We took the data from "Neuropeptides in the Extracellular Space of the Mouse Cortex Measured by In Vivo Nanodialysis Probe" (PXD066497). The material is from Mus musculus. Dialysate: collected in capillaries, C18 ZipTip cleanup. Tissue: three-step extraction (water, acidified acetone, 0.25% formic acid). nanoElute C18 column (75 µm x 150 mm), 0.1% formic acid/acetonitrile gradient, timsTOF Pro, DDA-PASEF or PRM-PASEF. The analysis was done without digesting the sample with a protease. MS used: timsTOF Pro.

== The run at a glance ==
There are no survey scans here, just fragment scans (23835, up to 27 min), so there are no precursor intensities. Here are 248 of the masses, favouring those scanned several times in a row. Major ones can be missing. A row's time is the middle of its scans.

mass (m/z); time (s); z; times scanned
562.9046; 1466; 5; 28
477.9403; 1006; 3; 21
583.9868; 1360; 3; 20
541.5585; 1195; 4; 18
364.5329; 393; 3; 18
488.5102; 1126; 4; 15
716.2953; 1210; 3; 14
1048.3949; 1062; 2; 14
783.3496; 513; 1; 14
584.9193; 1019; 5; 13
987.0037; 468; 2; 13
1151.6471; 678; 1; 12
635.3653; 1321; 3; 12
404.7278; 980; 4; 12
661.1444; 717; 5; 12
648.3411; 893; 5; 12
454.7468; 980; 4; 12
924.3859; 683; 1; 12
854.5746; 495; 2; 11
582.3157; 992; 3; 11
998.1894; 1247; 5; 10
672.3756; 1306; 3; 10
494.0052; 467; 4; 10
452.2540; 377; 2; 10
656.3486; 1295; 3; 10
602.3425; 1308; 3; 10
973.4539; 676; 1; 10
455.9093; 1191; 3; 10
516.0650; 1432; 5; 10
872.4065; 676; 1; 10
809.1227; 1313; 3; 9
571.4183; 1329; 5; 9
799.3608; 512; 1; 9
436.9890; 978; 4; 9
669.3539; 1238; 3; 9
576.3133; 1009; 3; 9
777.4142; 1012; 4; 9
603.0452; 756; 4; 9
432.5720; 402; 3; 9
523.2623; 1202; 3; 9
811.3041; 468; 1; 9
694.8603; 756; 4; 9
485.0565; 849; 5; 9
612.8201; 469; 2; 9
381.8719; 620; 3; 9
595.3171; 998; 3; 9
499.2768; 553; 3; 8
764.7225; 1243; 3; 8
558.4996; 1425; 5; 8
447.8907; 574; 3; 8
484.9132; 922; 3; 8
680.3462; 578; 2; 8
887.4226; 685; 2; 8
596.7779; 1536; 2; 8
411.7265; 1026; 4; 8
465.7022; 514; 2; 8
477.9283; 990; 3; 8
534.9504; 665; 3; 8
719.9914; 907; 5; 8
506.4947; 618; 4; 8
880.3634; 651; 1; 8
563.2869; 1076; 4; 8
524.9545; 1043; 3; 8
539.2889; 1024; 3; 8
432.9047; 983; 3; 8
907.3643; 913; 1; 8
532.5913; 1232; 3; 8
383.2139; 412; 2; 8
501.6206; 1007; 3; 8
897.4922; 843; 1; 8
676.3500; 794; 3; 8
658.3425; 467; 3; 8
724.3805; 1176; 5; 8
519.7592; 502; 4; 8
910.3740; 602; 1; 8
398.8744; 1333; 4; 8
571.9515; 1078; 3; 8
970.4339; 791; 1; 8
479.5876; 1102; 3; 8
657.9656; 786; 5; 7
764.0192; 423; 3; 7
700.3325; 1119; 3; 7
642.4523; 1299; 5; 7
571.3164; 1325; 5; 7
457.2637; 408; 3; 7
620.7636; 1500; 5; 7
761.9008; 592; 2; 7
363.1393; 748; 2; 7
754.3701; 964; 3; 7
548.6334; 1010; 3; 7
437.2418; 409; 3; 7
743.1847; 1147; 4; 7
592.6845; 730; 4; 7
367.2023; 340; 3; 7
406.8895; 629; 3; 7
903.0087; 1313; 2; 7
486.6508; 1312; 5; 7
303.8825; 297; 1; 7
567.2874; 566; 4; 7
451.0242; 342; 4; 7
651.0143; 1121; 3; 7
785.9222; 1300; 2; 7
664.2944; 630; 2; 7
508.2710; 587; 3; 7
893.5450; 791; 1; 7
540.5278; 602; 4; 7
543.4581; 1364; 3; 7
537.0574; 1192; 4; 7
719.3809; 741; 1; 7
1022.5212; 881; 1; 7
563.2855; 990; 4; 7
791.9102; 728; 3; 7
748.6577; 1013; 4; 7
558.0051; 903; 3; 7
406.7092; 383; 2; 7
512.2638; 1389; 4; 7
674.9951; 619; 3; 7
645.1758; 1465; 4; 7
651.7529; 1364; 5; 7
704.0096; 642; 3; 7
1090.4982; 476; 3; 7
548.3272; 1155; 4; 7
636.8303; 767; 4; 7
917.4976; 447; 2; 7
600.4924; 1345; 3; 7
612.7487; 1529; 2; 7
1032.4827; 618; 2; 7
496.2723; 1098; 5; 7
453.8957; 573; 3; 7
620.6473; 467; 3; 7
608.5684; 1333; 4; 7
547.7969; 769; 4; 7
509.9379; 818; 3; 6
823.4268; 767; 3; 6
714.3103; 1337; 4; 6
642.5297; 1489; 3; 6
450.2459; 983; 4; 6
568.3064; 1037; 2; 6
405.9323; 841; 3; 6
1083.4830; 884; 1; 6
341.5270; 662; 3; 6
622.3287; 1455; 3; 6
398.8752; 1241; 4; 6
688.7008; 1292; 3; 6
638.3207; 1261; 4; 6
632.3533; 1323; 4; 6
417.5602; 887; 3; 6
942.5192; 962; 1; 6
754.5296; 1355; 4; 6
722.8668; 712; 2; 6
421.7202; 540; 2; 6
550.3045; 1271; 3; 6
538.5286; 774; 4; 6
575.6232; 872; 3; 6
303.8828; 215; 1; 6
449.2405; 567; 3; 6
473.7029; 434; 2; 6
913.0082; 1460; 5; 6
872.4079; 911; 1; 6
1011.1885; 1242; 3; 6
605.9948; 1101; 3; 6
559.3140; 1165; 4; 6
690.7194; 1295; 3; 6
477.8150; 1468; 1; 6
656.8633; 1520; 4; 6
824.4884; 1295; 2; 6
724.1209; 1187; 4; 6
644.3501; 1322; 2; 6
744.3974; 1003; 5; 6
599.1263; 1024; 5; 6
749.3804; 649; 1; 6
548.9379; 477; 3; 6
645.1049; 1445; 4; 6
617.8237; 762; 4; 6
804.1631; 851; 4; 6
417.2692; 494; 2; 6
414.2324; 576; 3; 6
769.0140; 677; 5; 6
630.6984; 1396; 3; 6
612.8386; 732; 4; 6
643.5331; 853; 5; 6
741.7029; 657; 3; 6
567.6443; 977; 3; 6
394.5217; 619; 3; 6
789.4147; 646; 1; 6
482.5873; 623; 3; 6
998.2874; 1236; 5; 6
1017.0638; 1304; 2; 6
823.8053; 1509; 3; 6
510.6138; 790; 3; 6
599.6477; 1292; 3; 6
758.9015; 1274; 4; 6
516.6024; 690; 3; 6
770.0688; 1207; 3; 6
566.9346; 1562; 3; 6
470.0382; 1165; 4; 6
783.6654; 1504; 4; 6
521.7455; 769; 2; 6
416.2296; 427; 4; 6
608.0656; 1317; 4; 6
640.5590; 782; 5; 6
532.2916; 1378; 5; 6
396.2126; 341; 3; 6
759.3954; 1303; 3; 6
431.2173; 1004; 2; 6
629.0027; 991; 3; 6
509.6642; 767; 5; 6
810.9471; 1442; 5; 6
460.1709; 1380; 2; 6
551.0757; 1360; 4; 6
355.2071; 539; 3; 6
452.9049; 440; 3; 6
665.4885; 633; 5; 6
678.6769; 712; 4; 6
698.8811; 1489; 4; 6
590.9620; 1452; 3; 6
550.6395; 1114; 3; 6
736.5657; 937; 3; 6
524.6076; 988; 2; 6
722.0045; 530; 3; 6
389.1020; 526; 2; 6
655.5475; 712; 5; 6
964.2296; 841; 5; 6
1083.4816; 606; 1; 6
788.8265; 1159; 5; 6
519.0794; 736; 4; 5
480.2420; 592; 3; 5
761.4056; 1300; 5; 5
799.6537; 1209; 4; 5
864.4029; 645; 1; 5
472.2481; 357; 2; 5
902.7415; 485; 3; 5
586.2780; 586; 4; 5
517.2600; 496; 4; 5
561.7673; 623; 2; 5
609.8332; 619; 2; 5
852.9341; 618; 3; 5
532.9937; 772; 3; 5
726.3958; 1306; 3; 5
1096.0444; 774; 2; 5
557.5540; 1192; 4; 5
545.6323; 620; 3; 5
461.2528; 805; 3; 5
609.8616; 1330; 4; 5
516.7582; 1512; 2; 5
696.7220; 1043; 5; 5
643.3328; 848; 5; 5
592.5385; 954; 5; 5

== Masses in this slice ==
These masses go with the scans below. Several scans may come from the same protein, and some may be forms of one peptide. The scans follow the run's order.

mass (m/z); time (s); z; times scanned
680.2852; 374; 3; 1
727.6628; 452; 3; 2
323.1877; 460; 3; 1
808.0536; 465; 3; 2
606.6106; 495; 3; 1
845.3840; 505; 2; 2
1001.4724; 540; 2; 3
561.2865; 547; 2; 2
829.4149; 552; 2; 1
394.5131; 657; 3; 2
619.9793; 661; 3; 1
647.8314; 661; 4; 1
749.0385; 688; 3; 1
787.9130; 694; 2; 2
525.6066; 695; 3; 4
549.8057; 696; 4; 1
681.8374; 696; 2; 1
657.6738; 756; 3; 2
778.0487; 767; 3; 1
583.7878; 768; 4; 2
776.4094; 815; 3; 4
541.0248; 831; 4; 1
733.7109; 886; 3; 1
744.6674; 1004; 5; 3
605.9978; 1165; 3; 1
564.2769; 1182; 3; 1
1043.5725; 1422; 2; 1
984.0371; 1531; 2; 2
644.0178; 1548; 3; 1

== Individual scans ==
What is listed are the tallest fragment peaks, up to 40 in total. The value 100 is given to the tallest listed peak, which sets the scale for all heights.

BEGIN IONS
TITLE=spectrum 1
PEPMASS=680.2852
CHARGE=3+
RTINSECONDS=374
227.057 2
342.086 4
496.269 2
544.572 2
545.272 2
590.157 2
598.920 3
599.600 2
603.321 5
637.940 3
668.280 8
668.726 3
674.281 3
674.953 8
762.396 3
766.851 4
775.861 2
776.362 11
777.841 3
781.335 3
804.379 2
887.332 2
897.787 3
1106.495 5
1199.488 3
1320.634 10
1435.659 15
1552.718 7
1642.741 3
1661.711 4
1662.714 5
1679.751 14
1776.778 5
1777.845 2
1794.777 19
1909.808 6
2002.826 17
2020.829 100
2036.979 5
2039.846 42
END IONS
Peptide candidates:
#1 EDDEDDDVDTKKQKTEE 99%
Peaks accounted for: 496.269 -> y8 2+, 545.272 -> y9-NH3 2+, 603.321 -> y10 2+, 674.281 -> prec-H2O 3+, 762.396 -> y6, 766.851 -> y13-H2O 2+, 775.861 -> y13 2+, 1661.711 -> b14, 1662.714 -> y14-NH3, 1679.751 -> y14, 1776.778 -> y15-H2O, 1794.777 -> y15, 1909.808 -> y16

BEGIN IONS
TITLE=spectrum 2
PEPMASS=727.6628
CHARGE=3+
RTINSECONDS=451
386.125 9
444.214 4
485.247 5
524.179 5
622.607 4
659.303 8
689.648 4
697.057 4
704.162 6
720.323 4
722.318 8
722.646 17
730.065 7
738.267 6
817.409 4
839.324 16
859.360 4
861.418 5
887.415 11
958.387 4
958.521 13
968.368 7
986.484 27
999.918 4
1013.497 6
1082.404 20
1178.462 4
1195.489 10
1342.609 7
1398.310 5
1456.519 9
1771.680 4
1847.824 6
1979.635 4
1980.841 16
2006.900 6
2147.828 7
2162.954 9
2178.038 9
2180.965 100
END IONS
Peptide candidates:
#1 TVETRDGQVINETSQHHDD 90%
Peaks accounted for: 386.125 -> y3, 444.214 -> b8 2+, 738.267 -> y6, 839.324 -> y7, 887.415 -> b8, 968.368 -> y8, 986.484 -> b9, 1082.404 -> y9, 1178.462 -> y10-NH3, 1195.489 -> y10, 1980.841 -> y17, 2180.965 -> prec

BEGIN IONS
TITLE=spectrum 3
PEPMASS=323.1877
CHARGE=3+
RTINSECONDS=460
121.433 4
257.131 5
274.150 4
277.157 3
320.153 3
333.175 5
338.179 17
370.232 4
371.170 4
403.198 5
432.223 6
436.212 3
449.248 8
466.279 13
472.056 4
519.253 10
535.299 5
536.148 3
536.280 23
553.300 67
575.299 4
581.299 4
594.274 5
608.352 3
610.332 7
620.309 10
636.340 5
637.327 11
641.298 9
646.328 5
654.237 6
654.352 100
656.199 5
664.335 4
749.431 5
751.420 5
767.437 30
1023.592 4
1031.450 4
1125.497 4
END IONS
Peptide candidates:
#1 TVLTSKYR 99%
Peaks accounted for: 277.157 -> y4 2+, 338.179 -> y2, 449.248 -> y3-NH3, 466.279 -> y3, 535.299 -> y4-H2O, 536.280 -> y4-NH3, 553.300 -> y4, 636.340 -> y5-H2O, 637.327 -> y5-NH3, 654.352 -> y5, 749.431 -> y6-H2O, 767.437 -> y6

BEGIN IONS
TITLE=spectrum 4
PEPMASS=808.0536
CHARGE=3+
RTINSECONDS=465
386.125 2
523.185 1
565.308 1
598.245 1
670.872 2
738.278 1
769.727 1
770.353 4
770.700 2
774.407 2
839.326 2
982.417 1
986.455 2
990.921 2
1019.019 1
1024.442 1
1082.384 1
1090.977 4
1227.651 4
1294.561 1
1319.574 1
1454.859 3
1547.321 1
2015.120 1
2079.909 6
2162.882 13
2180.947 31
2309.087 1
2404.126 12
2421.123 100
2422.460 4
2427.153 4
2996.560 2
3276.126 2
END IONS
Against scan 2, this peptide measures about 241.17 Da heavier. Shared peaks include scan 2's y3, y6, y7 and y9. Shifted by that mass: scan 2's b9 to 1227.651 (b11 here).
Peptide candidates:
#1 IKTVETRDGQVINETSQHHDD 99%
Peaks accounted for: 386.125 -> y3, 523.185 -> y4, 598.245 -> y10 2+, 670.872 -> b12 2+, 738.278 -> y6, 770.353 -> y20 3+, 839.326 -> y7, 982.417 -> y17-NH3 2+, 990.921 -> y17 2+, 1019.019 -> b18 2+, 1082.384 -> y9, 1090.977 -> y19 2+, 1227.651 -> b11, 1294.561 -> y11, 2079.909 -> y18, 2180.947 -> y19, 2309.087 -> y20

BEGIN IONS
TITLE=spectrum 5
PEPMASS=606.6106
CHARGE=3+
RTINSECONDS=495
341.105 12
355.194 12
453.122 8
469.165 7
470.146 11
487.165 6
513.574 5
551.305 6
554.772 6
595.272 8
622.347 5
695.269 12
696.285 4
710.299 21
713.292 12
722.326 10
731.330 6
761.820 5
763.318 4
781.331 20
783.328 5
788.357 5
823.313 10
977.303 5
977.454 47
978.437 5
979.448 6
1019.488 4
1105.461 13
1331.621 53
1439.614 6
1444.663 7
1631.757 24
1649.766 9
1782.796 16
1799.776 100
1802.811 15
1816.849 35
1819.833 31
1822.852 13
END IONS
Peptide candidates:
#1 QDNEPEKPVADSETKM 90%
Peaks accounted for: 341.105 -> b3-NH3, 355.194 -> int(PEK), 469.165 -> b4-H2O, 470.146 -> b4-NH3, 554.772 -> b10 2+, 595.272 -> y5, 695.269 -> b6-H2O, 710.299 -> y6, 722.326 -> y13-NH3 2+, 761.820 -> b14-H2O 2+, 763.318 -> y7-H2O, 781.331 -> y7, 977.454 -> y9, 1019.488 -> b9-H2O, 1331.621 -> y12, 1439.614 -> b13

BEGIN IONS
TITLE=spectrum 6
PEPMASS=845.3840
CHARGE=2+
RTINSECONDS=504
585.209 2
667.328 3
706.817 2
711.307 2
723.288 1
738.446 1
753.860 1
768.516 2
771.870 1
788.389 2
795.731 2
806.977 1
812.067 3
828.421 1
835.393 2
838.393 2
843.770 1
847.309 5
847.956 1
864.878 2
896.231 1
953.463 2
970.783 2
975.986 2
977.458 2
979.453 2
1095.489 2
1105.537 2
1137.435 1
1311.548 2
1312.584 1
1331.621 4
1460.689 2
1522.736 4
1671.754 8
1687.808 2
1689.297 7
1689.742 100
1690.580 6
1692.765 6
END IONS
Relative to scan 5, the neutral mass is about 128.06 Da lighter. Shared peaks include scan 5's y9 and y12. Moved by the same mass: that scan's b13 to 1311.548 (b12 here).
Peptide candidates:
#1 DNEPEKPVADSETKM 90%
Peaks accounted for: 585.209 -> b5, 706.817 -> b13 2+, 977.458 -> y9, 1095.489 -> b10, 1105.537 -> y10, 1311.548 -> b12, 1331.621 -> y12, 1460.689 -> y13

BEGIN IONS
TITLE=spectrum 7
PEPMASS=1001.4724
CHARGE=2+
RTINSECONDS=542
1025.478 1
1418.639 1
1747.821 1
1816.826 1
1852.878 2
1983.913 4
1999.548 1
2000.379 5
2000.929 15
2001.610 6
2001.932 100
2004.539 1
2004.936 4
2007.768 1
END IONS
Peptide candidates:
#1 IAQDNEPEKPVADSETKM 60%
Peaks accounted for: 1025.478 -> b9, 1852.878 -> b17, 2001.932 -> prec

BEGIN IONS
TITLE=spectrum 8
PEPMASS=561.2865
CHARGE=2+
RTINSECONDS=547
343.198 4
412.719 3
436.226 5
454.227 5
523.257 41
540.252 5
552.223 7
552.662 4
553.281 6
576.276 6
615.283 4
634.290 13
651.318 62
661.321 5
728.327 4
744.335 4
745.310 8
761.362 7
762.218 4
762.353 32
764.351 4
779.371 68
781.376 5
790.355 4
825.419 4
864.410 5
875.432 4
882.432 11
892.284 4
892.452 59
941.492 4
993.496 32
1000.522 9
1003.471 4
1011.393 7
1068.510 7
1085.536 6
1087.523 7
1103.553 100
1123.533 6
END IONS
Peptide candidates:
#1 QTLQQSRGFG 99%
Peaks accounted for: 343.198 -> b3, 412.719 -> b7-H2O 2+, 436.226 -> y4, 454.227 -> b4-NH3, 523.257 -> y5, 634.290 -> y6-NH3, 651.318 -> y6, 761.362 -> y7-H2O, 762.353 -> y7-NH3, 779.371 -> y7, 825.419 -> b7-NH3, 875.432 -> y8-NH3, 882.432 -> b8-NH3, 892.452 -> y8, 993.496 -> y9

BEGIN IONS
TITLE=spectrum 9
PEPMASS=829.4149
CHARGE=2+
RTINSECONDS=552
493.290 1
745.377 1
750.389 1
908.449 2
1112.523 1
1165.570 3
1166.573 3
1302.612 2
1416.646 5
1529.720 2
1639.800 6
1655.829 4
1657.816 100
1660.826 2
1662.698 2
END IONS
Peptide candidates:
#1 KIGGHGAEYGAEALER 90%
Peaks accounted for: 493.290 -> b5, 745.377 -> y7, 750.389 -> b8, 908.449 -> y8, 1165.570 -> y11, 1166.573 -> y11 isotope, 1302.612 -> y12, 1416.646 -> y14, 1529.720 -> y15

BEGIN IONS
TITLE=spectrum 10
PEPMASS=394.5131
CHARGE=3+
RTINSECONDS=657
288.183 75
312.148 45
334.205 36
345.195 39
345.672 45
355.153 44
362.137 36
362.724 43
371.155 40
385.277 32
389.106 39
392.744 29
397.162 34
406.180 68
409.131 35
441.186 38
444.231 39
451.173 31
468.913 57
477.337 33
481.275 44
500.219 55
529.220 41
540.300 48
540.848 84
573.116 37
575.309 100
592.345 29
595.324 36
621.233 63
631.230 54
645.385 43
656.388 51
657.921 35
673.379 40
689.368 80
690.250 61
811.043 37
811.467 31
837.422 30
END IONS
Peptide candidates: unassigned

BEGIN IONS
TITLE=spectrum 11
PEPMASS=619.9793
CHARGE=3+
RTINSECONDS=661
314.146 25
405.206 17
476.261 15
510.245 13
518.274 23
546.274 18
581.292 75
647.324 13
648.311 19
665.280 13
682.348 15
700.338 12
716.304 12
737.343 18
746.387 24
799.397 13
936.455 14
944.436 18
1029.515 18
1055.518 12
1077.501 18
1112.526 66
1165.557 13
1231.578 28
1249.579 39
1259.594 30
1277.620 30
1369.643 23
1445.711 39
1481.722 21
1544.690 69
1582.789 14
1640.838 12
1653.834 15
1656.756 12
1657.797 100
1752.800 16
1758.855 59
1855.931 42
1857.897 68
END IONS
Peptide candidates:
#1 VTLASHHPADFTPAVHAS 99%
Peaks accounted for: 314.146 -> y3, 476.261 -> int(PAVHA), 581.292 -> y6, 682.348 -> y7, 737.343 -> y14 2+, 746.387 -> b7, 944.436 -> y9, 1029.515 -> b10, 1112.526 -> y11, 1231.578 -> y12-H2O, 1249.579 -> y12, 1259.594 -> b12-H2O, 1277.620 -> b12, 1445.711 -> b14, 1544.690 -> y15, 1657.797 -> y16, 1758.855 -> y17

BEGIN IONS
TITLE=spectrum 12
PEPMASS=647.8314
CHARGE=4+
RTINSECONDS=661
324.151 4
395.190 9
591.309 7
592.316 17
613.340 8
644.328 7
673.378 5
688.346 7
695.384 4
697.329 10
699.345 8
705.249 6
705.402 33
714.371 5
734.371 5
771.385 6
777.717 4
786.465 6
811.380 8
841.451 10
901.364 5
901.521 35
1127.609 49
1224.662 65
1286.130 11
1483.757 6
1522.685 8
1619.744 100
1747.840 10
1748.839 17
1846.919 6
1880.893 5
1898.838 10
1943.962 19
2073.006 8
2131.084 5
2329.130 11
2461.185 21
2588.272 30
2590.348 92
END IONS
Peptide candidates:
#1 KMKQEPVKPEEGRDMANRIGAFG 90%
Peaks accounted for: 697.329 -> y13 2+, 841.451 -> b7, 1522.685 -> y14, 1619.744 -> y15, 1747.840 -> y16, 1748.839 -> y16 isotope, 1846.919 -> y17, 1943.962 -> y18, 2073.006 -> y19, 2329.130 -> y21, 2588.272 -> prec

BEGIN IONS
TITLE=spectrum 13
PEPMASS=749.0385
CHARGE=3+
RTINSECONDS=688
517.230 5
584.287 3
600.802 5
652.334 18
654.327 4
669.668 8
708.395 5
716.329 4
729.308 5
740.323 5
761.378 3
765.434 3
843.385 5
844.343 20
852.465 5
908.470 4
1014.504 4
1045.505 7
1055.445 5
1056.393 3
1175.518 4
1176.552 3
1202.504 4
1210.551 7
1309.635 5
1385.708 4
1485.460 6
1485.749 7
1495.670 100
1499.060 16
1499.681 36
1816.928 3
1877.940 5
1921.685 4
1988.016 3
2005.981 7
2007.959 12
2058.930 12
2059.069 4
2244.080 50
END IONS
Peptide candidates:
#1 GEDKSNIKAAWGKIGGHGAEYG 90%
Peaks accounted for: 517.230 -> b5, 600.802 -> b11 2+, 729.308 -> y8-H2O, 908.470 -> y18 2+, 1014.504 -> b10, 1045.505 -> y11, 1385.708 -> b13, 1877.940 -> b19, 2059.069 -> y20

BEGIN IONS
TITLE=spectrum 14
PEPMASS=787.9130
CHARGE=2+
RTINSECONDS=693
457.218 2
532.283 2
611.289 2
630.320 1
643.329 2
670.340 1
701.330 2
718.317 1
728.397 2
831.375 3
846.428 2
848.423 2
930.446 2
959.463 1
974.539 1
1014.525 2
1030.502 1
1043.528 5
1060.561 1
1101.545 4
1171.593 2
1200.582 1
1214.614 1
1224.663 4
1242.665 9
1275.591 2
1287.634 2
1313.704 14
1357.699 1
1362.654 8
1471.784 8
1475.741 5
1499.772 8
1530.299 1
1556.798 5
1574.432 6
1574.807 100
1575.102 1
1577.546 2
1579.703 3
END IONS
Peptide candidates:
#1 VLSGEDKSNIKAAWG 99%
Peaks accounted for: 457.218 -> b9-NH3 2+, 532.283 -> y5, 930.446 -> b9, 974.539 -> y9, 1043.528 -> b10, 1200.582 -> y11-H2O, 1224.663 -> b12-H2O, 1242.665 -> b12, 1313.704 -> b13, 1362.654 -> y13, 1471.784 -> a14, 1475.741 -> y14, 1499.772 -> b14, 1574.807 -> prec

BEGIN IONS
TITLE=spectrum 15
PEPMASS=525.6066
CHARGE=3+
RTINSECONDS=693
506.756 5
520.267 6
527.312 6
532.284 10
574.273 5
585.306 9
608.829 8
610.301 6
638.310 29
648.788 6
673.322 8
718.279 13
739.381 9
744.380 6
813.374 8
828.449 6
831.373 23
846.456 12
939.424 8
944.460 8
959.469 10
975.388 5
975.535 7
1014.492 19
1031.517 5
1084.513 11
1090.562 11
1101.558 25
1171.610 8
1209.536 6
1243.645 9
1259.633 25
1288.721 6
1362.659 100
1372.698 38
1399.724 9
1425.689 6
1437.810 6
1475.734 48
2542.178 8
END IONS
The same neutral mass as scan 14, at another charge and at about the same time. Shared peaks include scan 14's y5, y13 and y14.
Peptide candidates:
#1 VLSGEDKSNIKAAWG 90%
Peaks accounted for: 532.284 -> y5, 638.310 -> y12 2+, 673.322 -> y13-NH3 2+, 828.449 -> y8-H2O, 846.456 -> y8, 1171.610 -> b11, 1362.659 -> y13, 1475.734 -> y14

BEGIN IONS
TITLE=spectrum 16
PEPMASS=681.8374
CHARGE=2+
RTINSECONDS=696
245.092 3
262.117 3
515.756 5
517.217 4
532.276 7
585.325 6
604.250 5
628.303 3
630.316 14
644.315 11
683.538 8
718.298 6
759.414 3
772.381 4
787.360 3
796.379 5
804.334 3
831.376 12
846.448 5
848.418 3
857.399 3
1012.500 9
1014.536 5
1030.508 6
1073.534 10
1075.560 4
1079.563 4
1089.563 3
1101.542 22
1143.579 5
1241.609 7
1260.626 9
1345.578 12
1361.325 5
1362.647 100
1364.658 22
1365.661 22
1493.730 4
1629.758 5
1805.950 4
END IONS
Compared with scan 14, this peptide measures about 212.15 Da lighter. Shared peaks include scan 14's y5. Moved by the same mass: scan 14's b9 to 718.298 (b7 here), b10 to 831.376 (b8 here), b12 to 1030.508 (b10 here), b13 to 1101.542 (b11 here).
Peptide candidates:
#1 SGEDKSNIKAAWG 99%
Peaks accounted for: 262.117 -> y2, 515.756 -> b10 2+, 517.217 -> b5, 532.276 -> y5, 604.250 -> b6, 644.315 -> b12 2+, 718.298 -> b7, 759.414 -> y7, 831.376 -> b8, 846.448 -> y8, 1012.500 -> b10-H2O, 1030.508 -> b10, 1089.563 -> y10, 1101.542 -> b11, 1362.647 -> prec

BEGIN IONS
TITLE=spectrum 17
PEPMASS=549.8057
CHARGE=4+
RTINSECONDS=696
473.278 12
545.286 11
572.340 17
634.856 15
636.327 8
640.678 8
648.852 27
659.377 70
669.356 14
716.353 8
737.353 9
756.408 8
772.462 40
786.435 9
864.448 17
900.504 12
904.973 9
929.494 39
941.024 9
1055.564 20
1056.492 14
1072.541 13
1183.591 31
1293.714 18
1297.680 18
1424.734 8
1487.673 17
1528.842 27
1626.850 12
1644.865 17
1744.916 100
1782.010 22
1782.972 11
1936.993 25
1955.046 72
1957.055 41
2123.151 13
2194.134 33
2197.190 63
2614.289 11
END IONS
Peptide candidates:
#1 (ac)-AKPLTDSERQKQISVRGIAG 90%
Peaks accounted for: 473.278 -> y5, 572.340 -> y6, 659.377 -> y7, 756.408 -> y14-NH3 2+, 772.462 -> y8, 864.448 -> y16-NH3 2+, 929.494 -> y17 2+, 1424.734 -> b12, 1528.842 -> y14, 1626.850 -> y15-NH3, 1744.916 -> y16, 1955.046 -> y18

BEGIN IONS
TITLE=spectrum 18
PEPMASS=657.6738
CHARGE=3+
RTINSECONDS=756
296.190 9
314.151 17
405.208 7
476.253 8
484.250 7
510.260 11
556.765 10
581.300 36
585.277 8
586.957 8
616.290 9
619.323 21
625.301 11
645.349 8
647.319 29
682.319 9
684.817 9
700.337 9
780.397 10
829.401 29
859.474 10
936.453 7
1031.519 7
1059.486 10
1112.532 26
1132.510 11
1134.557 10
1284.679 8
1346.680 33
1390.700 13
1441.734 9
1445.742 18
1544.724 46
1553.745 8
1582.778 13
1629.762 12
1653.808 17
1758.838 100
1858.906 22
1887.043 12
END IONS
Against scan 11, this peptide measures about 113.08 Da heavier. Recurring here: that scan's y3, y6, y11 and y17. Shifted by that mass: that scan's b7 to 859.474 (b8 here), b12 to 1390.700 (b13 here).
Peptide candidates:
#1 LVTLASHHPADFTPAVHAS 90%
Peaks accounted for: 296.190 -> b3-H2O, 314.151 -> y3, 484.250 -> y5, 556.765 -> y11 2+, 581.300 -> y6, 586.957 -> y17 3+, 616.290 -> y12-H2O 2+, 625.301 -> y12 2+, 684.817 -> y13-H2O 2+, 829.401 -> y16 2+, 859.474 -> b8, 1112.532 -> y11, 1390.700 -> b13, 1544.724 -> y15, 1758.838 -> y17

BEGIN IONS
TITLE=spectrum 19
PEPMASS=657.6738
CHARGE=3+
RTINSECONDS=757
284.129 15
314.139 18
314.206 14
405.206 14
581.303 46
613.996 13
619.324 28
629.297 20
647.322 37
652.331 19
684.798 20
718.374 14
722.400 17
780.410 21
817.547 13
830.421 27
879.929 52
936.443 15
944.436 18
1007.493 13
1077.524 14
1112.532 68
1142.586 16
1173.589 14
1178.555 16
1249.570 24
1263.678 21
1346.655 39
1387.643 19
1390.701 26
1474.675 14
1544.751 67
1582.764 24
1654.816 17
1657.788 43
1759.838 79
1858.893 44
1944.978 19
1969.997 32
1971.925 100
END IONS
Same precursor as scan 18 and at about the same time. Shared peaks include scan 18's b13, y6 and y11.
Peptide candidates:
#1 LVTLASHHPADFTPAVHAS 90%
Peaks accounted for: 314.206 -> b3, 581.303 -> y6, 879.929 -> y17 2+, 944.436 -> y9, 1112.532 -> y11, 1142.586 -> b11, 1390.701 -> b13, 1657.788 -> y16

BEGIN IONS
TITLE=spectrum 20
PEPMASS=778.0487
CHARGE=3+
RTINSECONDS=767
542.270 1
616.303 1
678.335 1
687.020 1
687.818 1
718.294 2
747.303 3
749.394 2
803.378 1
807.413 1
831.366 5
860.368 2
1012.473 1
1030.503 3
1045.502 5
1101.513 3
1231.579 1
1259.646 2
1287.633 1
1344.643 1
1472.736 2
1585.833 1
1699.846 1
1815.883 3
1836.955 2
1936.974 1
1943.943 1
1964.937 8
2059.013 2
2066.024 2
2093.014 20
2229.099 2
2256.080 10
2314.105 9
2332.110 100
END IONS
Compared with scan 16, the neutral mass is about 969.46 Da heavier. Shared peaks include that scan's b7, b8 and b10. Shifted by that mass: scan 16's y2 to 1231.579 (y12 here), y8 to 1815.883 (y18 here), y10 to 2059.013 (y20 here).
Peptide candidates:
#1 SGEDKSNIKAAWGKIGGHGAEYG 99%
Peaks accounted for: 542.270 -> b11-H2O 2+, 616.303 -> y12 2+, 678.335 -> y14-H2O 2+, 718.294 -> b7, 747.303 -> y8, 831.366 -> b8, 860.368 -> y9, 1030.503 -> b10, 1045.502 -> y11, 1231.579 -> y12, 1287.633 -> b12, 1344.643 -> b13, 1472.736 -> b14, 1585.833 -> b15, 1699.846 -> b17, 1815.883 -> y18, 1836.955 -> b18, 2059.013 -> y20, 2332.110 -> prec

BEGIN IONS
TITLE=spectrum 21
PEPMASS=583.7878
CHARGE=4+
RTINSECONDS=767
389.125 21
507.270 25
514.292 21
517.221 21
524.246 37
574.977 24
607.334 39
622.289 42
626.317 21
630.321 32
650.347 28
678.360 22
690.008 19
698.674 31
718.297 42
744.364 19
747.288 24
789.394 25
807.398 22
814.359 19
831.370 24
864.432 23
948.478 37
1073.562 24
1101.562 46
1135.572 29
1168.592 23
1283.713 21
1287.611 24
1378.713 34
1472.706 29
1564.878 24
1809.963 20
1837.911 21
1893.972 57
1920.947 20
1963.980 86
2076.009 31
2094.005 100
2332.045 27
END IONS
The same neutral mass as scan 20, at another charge and at about the same time. Shared peaks include that scan's b7, b8, b12, b14 and y8.
Peptide candidates:
#1 SGEDKSNIKAAWGKIGGHGAEYG 90%
Peaks accounted for: 389.125 -> b4, 517.221 -> b5, 698.674 -> b21 3+, 718.297 -> b7, 747.288 -> y8, 814.359 -> b8-NH3, 831.370 -> b8, 1101.562 -> b11, 1287.611 -> b12, 1472.706 -> b14, 1893.972 -> b19, 2076.009 -> b21-H2O, 2094.005 -> b21

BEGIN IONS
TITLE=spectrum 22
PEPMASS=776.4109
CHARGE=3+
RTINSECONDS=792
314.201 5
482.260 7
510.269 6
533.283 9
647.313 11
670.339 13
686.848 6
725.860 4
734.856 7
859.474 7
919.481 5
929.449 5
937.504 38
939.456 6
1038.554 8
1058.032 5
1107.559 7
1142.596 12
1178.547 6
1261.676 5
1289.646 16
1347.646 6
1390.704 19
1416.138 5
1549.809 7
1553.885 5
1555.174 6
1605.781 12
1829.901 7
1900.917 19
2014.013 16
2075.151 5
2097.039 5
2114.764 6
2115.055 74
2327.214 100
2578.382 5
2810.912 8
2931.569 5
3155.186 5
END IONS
Relative to scan 18, the neutral mass is about 356.21 Da heavier. Shared peaks include that scan's b8 and b13. Moved by the same mass: that scan's y6 to 937.504 (y9 here), y15 to 1900.917 (y18 here), y17 to 2115.055 (y20 here).
Peptide candidates:
#1 LVTLASHHPADFTPAVHASLDK 99%
Peaks accounted for: 314.201 -> b3, 533.283 -> y5, 670.339 -> y6, 686.848 -> b13-H2O 2+, 725.860 -> y14-H2O 2+, 859.474 -> b8, 919.481 -> y9-H2O, 937.504 -> y9, 1038.554 -> y10, 1058.032 -> y20 2+, 1107.559 -> y21 2+, 1142.596 -> b11, 1289.646 -> b12, 1390.704 -> b13, 1605.781 -> y15, 1829.901 -> y17, 1900.917 -> y18, 2014.013 -> y19, 2097.039 -> y20-H2O, 2115.055 -> y20, 2327.214 -> prec

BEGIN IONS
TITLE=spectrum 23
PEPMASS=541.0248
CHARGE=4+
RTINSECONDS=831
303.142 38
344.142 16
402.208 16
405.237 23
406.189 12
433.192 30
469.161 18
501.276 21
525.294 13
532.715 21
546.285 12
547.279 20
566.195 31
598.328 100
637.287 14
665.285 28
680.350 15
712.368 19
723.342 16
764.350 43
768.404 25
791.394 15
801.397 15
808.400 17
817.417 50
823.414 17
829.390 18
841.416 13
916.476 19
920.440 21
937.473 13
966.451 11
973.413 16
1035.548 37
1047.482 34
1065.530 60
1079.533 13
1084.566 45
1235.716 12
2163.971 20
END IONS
Peptide candidates:
#1 LASHHPADFTPAVHASLDKF 90%
Peaks accounted for: 406.189 -> b8-H2O 2+, 433.192 -> int(ASHH), 546.285 -> b5, 547.279 -> b16 3+, 680.350 -> y6, 801.397 -> a8, 808.400 -> y15 2+, 817.417 -> y7, 829.390 -> b8, 916.476 -> y8, 1084.566 -> y10

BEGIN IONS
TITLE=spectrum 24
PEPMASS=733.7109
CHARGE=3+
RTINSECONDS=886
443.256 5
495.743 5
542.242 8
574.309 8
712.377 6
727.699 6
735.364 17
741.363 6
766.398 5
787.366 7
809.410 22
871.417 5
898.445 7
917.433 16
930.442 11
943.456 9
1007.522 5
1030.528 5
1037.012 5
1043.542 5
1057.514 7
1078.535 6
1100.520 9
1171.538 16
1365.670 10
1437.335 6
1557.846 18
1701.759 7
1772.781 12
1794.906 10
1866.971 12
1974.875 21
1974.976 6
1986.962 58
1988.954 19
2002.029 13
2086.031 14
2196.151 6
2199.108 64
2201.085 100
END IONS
Against scan 18, the neutral mass is about 228.11 Da heavier. Shifted by that mass, divided by the ion's charge: that scan's y6 to 809.410 (y8 here), y16 2+ to 943.456 (y18 2+ here), y17 to 1986.962 (y19 here).
Peptide candidates:
#1 LVTLASHHPADFTPAVHASLD 90%
Peaks accounted for: 727.699 -> prec-H2O 3+, 735.364 -> b14-H2O 2+, 809.410 -> y8, 943.456 -> y18 2+, 1043.542 -> y20 2+, 1057.514 -> y10, 1701.759 -> y16, 1794.906 -> b17, 1986.962 -> y19, 2086.031 -> y20, 2199.108 -> prec
Further peaks fit a co-eluting peptide: MEQRLEQGQAIDDLMPAQK (3+, m/z 734.36): 443.256 -> y4, 787.366 -> b6, 917.433 -> y8, 1171.538 -> b10

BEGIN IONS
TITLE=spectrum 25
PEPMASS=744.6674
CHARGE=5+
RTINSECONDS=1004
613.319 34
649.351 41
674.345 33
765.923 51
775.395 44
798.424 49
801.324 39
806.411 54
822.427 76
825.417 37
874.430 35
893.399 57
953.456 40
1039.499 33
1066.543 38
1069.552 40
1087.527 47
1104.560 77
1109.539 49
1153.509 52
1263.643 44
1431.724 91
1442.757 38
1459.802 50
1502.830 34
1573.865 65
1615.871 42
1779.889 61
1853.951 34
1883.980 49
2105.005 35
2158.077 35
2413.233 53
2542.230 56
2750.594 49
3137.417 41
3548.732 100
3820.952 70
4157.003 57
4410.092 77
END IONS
Peptide candidates: no confident match

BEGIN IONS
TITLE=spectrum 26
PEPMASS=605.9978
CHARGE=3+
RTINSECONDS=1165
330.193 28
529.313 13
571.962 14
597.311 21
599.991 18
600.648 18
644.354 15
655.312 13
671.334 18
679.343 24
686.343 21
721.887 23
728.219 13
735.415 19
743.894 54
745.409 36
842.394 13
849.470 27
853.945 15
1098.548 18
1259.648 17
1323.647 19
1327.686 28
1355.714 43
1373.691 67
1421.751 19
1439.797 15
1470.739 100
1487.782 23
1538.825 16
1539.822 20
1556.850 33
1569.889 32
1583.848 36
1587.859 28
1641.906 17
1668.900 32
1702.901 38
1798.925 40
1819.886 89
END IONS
Peptide candidates:
#1 IDVTKSYYQKFLPLT 99%
Peaks accounted for: 330.193 -> y3, 599.991 -> prec-H2O 3+, 644.354 -> b6, 743.894 -> b12 2+, 1098.548 -> b9, 1259.648 -> y10, 1355.714 -> b11-H2O, 1373.691 -> b11, 1569.889 -> y13-H2O, 1583.848 -> b13, 1587.859 -> y13, 1702.901 -> y14

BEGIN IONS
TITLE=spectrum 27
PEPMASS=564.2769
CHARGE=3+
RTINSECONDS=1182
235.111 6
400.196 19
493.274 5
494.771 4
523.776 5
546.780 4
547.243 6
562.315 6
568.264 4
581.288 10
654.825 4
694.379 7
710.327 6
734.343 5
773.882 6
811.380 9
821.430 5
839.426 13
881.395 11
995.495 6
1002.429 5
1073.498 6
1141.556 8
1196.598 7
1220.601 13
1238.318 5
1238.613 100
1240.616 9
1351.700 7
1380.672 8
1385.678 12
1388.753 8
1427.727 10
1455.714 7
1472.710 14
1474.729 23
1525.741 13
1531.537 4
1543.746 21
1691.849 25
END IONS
Peptide candidates:
#1 FASFPTTKTYFPHF 99%
Peaks accounted for: 400.196 -> y3, 710.327 -> y5, 734.343 -> b7-H2O, 811.380 -> y6, 1141.556 -> y9, 1220.601 -> y10-H2O, 1238.613 -> y10, 1385.678 -> y11, 1472.710 -> y12, 1525.741 -> b13, 1543.746 -> y13

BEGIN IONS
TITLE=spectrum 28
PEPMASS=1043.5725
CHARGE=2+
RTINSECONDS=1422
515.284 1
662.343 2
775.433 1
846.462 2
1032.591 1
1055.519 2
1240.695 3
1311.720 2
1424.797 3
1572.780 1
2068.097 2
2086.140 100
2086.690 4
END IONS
Peptide candidates:
#1 ASLDKFLASVSTVLTSKYR 45%
#2 ASLDKFIASVSTVLTSKYR 45%
Mass alone cannot separate the I and L versions.
Peaks accounted for (top candidate): 515.284 -> b5, 662.343 -> b6, 775.433 -> b7, 846.462 -> b8, 1032.591 -> b10, 1240.695 -> y11, 1311.720 -> y12, 1424.797 -> y13, 2086.140 -> prec

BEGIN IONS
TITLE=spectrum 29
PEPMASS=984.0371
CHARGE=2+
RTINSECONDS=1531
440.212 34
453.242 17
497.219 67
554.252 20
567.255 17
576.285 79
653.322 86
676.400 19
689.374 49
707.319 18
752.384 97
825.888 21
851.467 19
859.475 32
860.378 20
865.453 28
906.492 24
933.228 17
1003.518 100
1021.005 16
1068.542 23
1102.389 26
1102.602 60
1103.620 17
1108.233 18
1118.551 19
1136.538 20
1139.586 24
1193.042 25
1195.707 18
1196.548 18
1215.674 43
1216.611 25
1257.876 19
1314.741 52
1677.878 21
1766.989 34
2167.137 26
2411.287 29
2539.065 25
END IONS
Peptide candidates:
#1 (ac)-ASPAAGGVVIVGSGLIGRSWA 99%
Peaks accounted for: 440.212 -> b5, 453.242 -> int(PAAGGV), 554.252 -> b7, 576.285 -> y5, 653.322 -> b8, 689.374 -> y6, 752.384 -> b9, 859.475 -> y8, 1003.518 -> y10, 1102.602 -> y11, 1215.674 -> y12, 1314.741 -> y13, 1766.989 -> y19

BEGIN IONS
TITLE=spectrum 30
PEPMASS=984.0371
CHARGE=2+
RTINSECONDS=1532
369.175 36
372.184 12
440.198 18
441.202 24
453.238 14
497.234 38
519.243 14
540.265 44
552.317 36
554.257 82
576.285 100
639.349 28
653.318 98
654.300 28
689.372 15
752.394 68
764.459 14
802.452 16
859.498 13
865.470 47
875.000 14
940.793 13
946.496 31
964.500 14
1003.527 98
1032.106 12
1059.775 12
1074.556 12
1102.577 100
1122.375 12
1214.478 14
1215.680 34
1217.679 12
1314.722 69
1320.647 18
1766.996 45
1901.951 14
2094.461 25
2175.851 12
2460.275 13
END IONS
The same precursor as scan 29 and at about the same time. The peaks in common include that scan's b7, b8, b9, y5, y6, y10, y12 and y19.
Peptide candidates:
#1 (ac)-ASPAAGGVVIVGSGLIGRSWA 99%
Peaks accounted for: 369.175 -> b4, 497.234 -> b6, 554.257 -> b7, 576.285 -> y5, 653.318 -> b8, 689.372 -> y6, 752.394 -> b9, 802.452 -> y7, 865.470 -> b10, 875.000 -> y19-H2O 2+, 946.496 -> y9, 1003.527 -> y10, 1215.680 -> y12, 1766.996 -> y19

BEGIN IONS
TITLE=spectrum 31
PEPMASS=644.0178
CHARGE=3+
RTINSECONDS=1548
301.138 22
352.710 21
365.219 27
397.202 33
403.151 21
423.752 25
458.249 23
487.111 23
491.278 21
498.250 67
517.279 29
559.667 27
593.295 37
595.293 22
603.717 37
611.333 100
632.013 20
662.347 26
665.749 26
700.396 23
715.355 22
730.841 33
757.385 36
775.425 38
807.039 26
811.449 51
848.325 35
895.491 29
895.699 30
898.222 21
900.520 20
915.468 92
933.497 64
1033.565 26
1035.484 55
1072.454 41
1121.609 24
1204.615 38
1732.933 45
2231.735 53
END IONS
Peptide candidates:
#1 ASLDKFLASVSTVLTSKY 45%
#2 ASLDKFIASVSTVLTSKY 45%
Mass alone cannot separate the I and L versions.
Peaks accounted for (top candidate): 397.202 -> y3, 458.249 -> b9-H2O 2+, 498.250 -> y4, 611.333 -> y5, 662.347 -> b6, 775.425 -> b7, 811.449 -> y7, 915.468 -> b9-H2O, 933.497 -> b9

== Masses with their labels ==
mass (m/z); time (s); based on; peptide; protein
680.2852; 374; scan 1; EDDEDDDVDTKKQKTEE; Ptma
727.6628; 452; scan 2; TVETRDGQVINETSQHHDD; Vim
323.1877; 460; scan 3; TVLTSKYR; Hba (or a close relative)
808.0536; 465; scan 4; IKTVETRDGQVINETSQHHDD; Vim
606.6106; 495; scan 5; QDNEPEKPVADSETKM; Slc1a3
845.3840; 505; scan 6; DNEPEKPVADSETKM; Slc1a3
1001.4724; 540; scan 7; IAQDNEPEKPVADSETKM (uncertain); Slc1a3, if the peptide is right
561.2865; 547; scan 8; QTLQQSRGFG; Vcp
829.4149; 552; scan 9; KIGGHGAEYGAEALER; Hba (or a close relative)
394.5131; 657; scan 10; unassigned; -
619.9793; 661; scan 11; VTLASHHPADFTPAVHAS; Hba (or a close relative)
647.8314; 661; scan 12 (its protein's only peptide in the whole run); KMKQEPVKPEEGRDMANRIGAFG; Rhoa (rests on one peptide)
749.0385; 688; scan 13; GEDKSNIKAAWGKIGGHGAEYG; Hba (or a close relative)
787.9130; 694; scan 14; VLSGEDKSNIKAAWG; Hba (or a close relative)
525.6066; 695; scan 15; VLSGEDKSNIKAAWG; Hba (or a close relative)
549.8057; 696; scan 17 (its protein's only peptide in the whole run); (ac)-AKPLTDSERQKQISVRGIAG; Pygb (rests on one peptide)
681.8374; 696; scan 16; SGEDKSNIKAAWG; Hba (or a close relative)
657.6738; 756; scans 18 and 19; LVTLASHHPADFTPAVHAS; Hba (or a close relative)
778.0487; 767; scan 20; SGEDKSNIKAAWGKIGGHGAEYG; Hba (or a close relative)
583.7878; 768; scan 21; SGEDKSNIKAAWGKIGGHGAEYG; Hba (or a close relative)
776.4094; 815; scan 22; LVTLASHHPADFTPAVHASLDK; Hba (or a close relative)
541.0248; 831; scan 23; LASHHPADFTPAVHASLDKF; Hba (or a close relative)
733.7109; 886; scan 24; LVTLASHHPADFTPAVHASLD; Hba (or a close relative)
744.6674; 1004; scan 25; unassigned; -
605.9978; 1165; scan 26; IDVTKSYYQKFLPLT; Dctn5
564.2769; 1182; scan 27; FASFPTTKTYFPHF; Hba (or a close relative)
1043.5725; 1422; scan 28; ASLDKFLASVSTVLTSKYR (I or L uncertain); Hba (or a close relative)
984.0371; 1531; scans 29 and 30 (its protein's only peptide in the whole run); (ac)-ASPAAGGVVIVGSGLIGRSWA; Cryl1 (rests on one peptide)
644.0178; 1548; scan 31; ASLDKFLASVSTVLTSKY (I or L uncertain); Hba (or a close relative)

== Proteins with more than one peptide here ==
- Scans 2 and 4: 2 peptides of Vimentin (Vim, P20152). These scans cover residues 444-464 of its 466 residues.
- Scans 3, 9, 11, 13, 14, 15, 16, 18, 19, 20, 21, 22, 23, 24, 27, 28 and 31: 14 peptides of Hemoglobin subunit alpha (Hba, P01942). These scans cover residues 2-32, 34-47 and 107-142 of its 142 residues.
- Scans 5 and 6: 2 peptides of Excitatory amino acid transporter 1 (Slc1a3, P56564). These scans cover residues 528-543 of its 543 residues. Scan 7 may belong here too.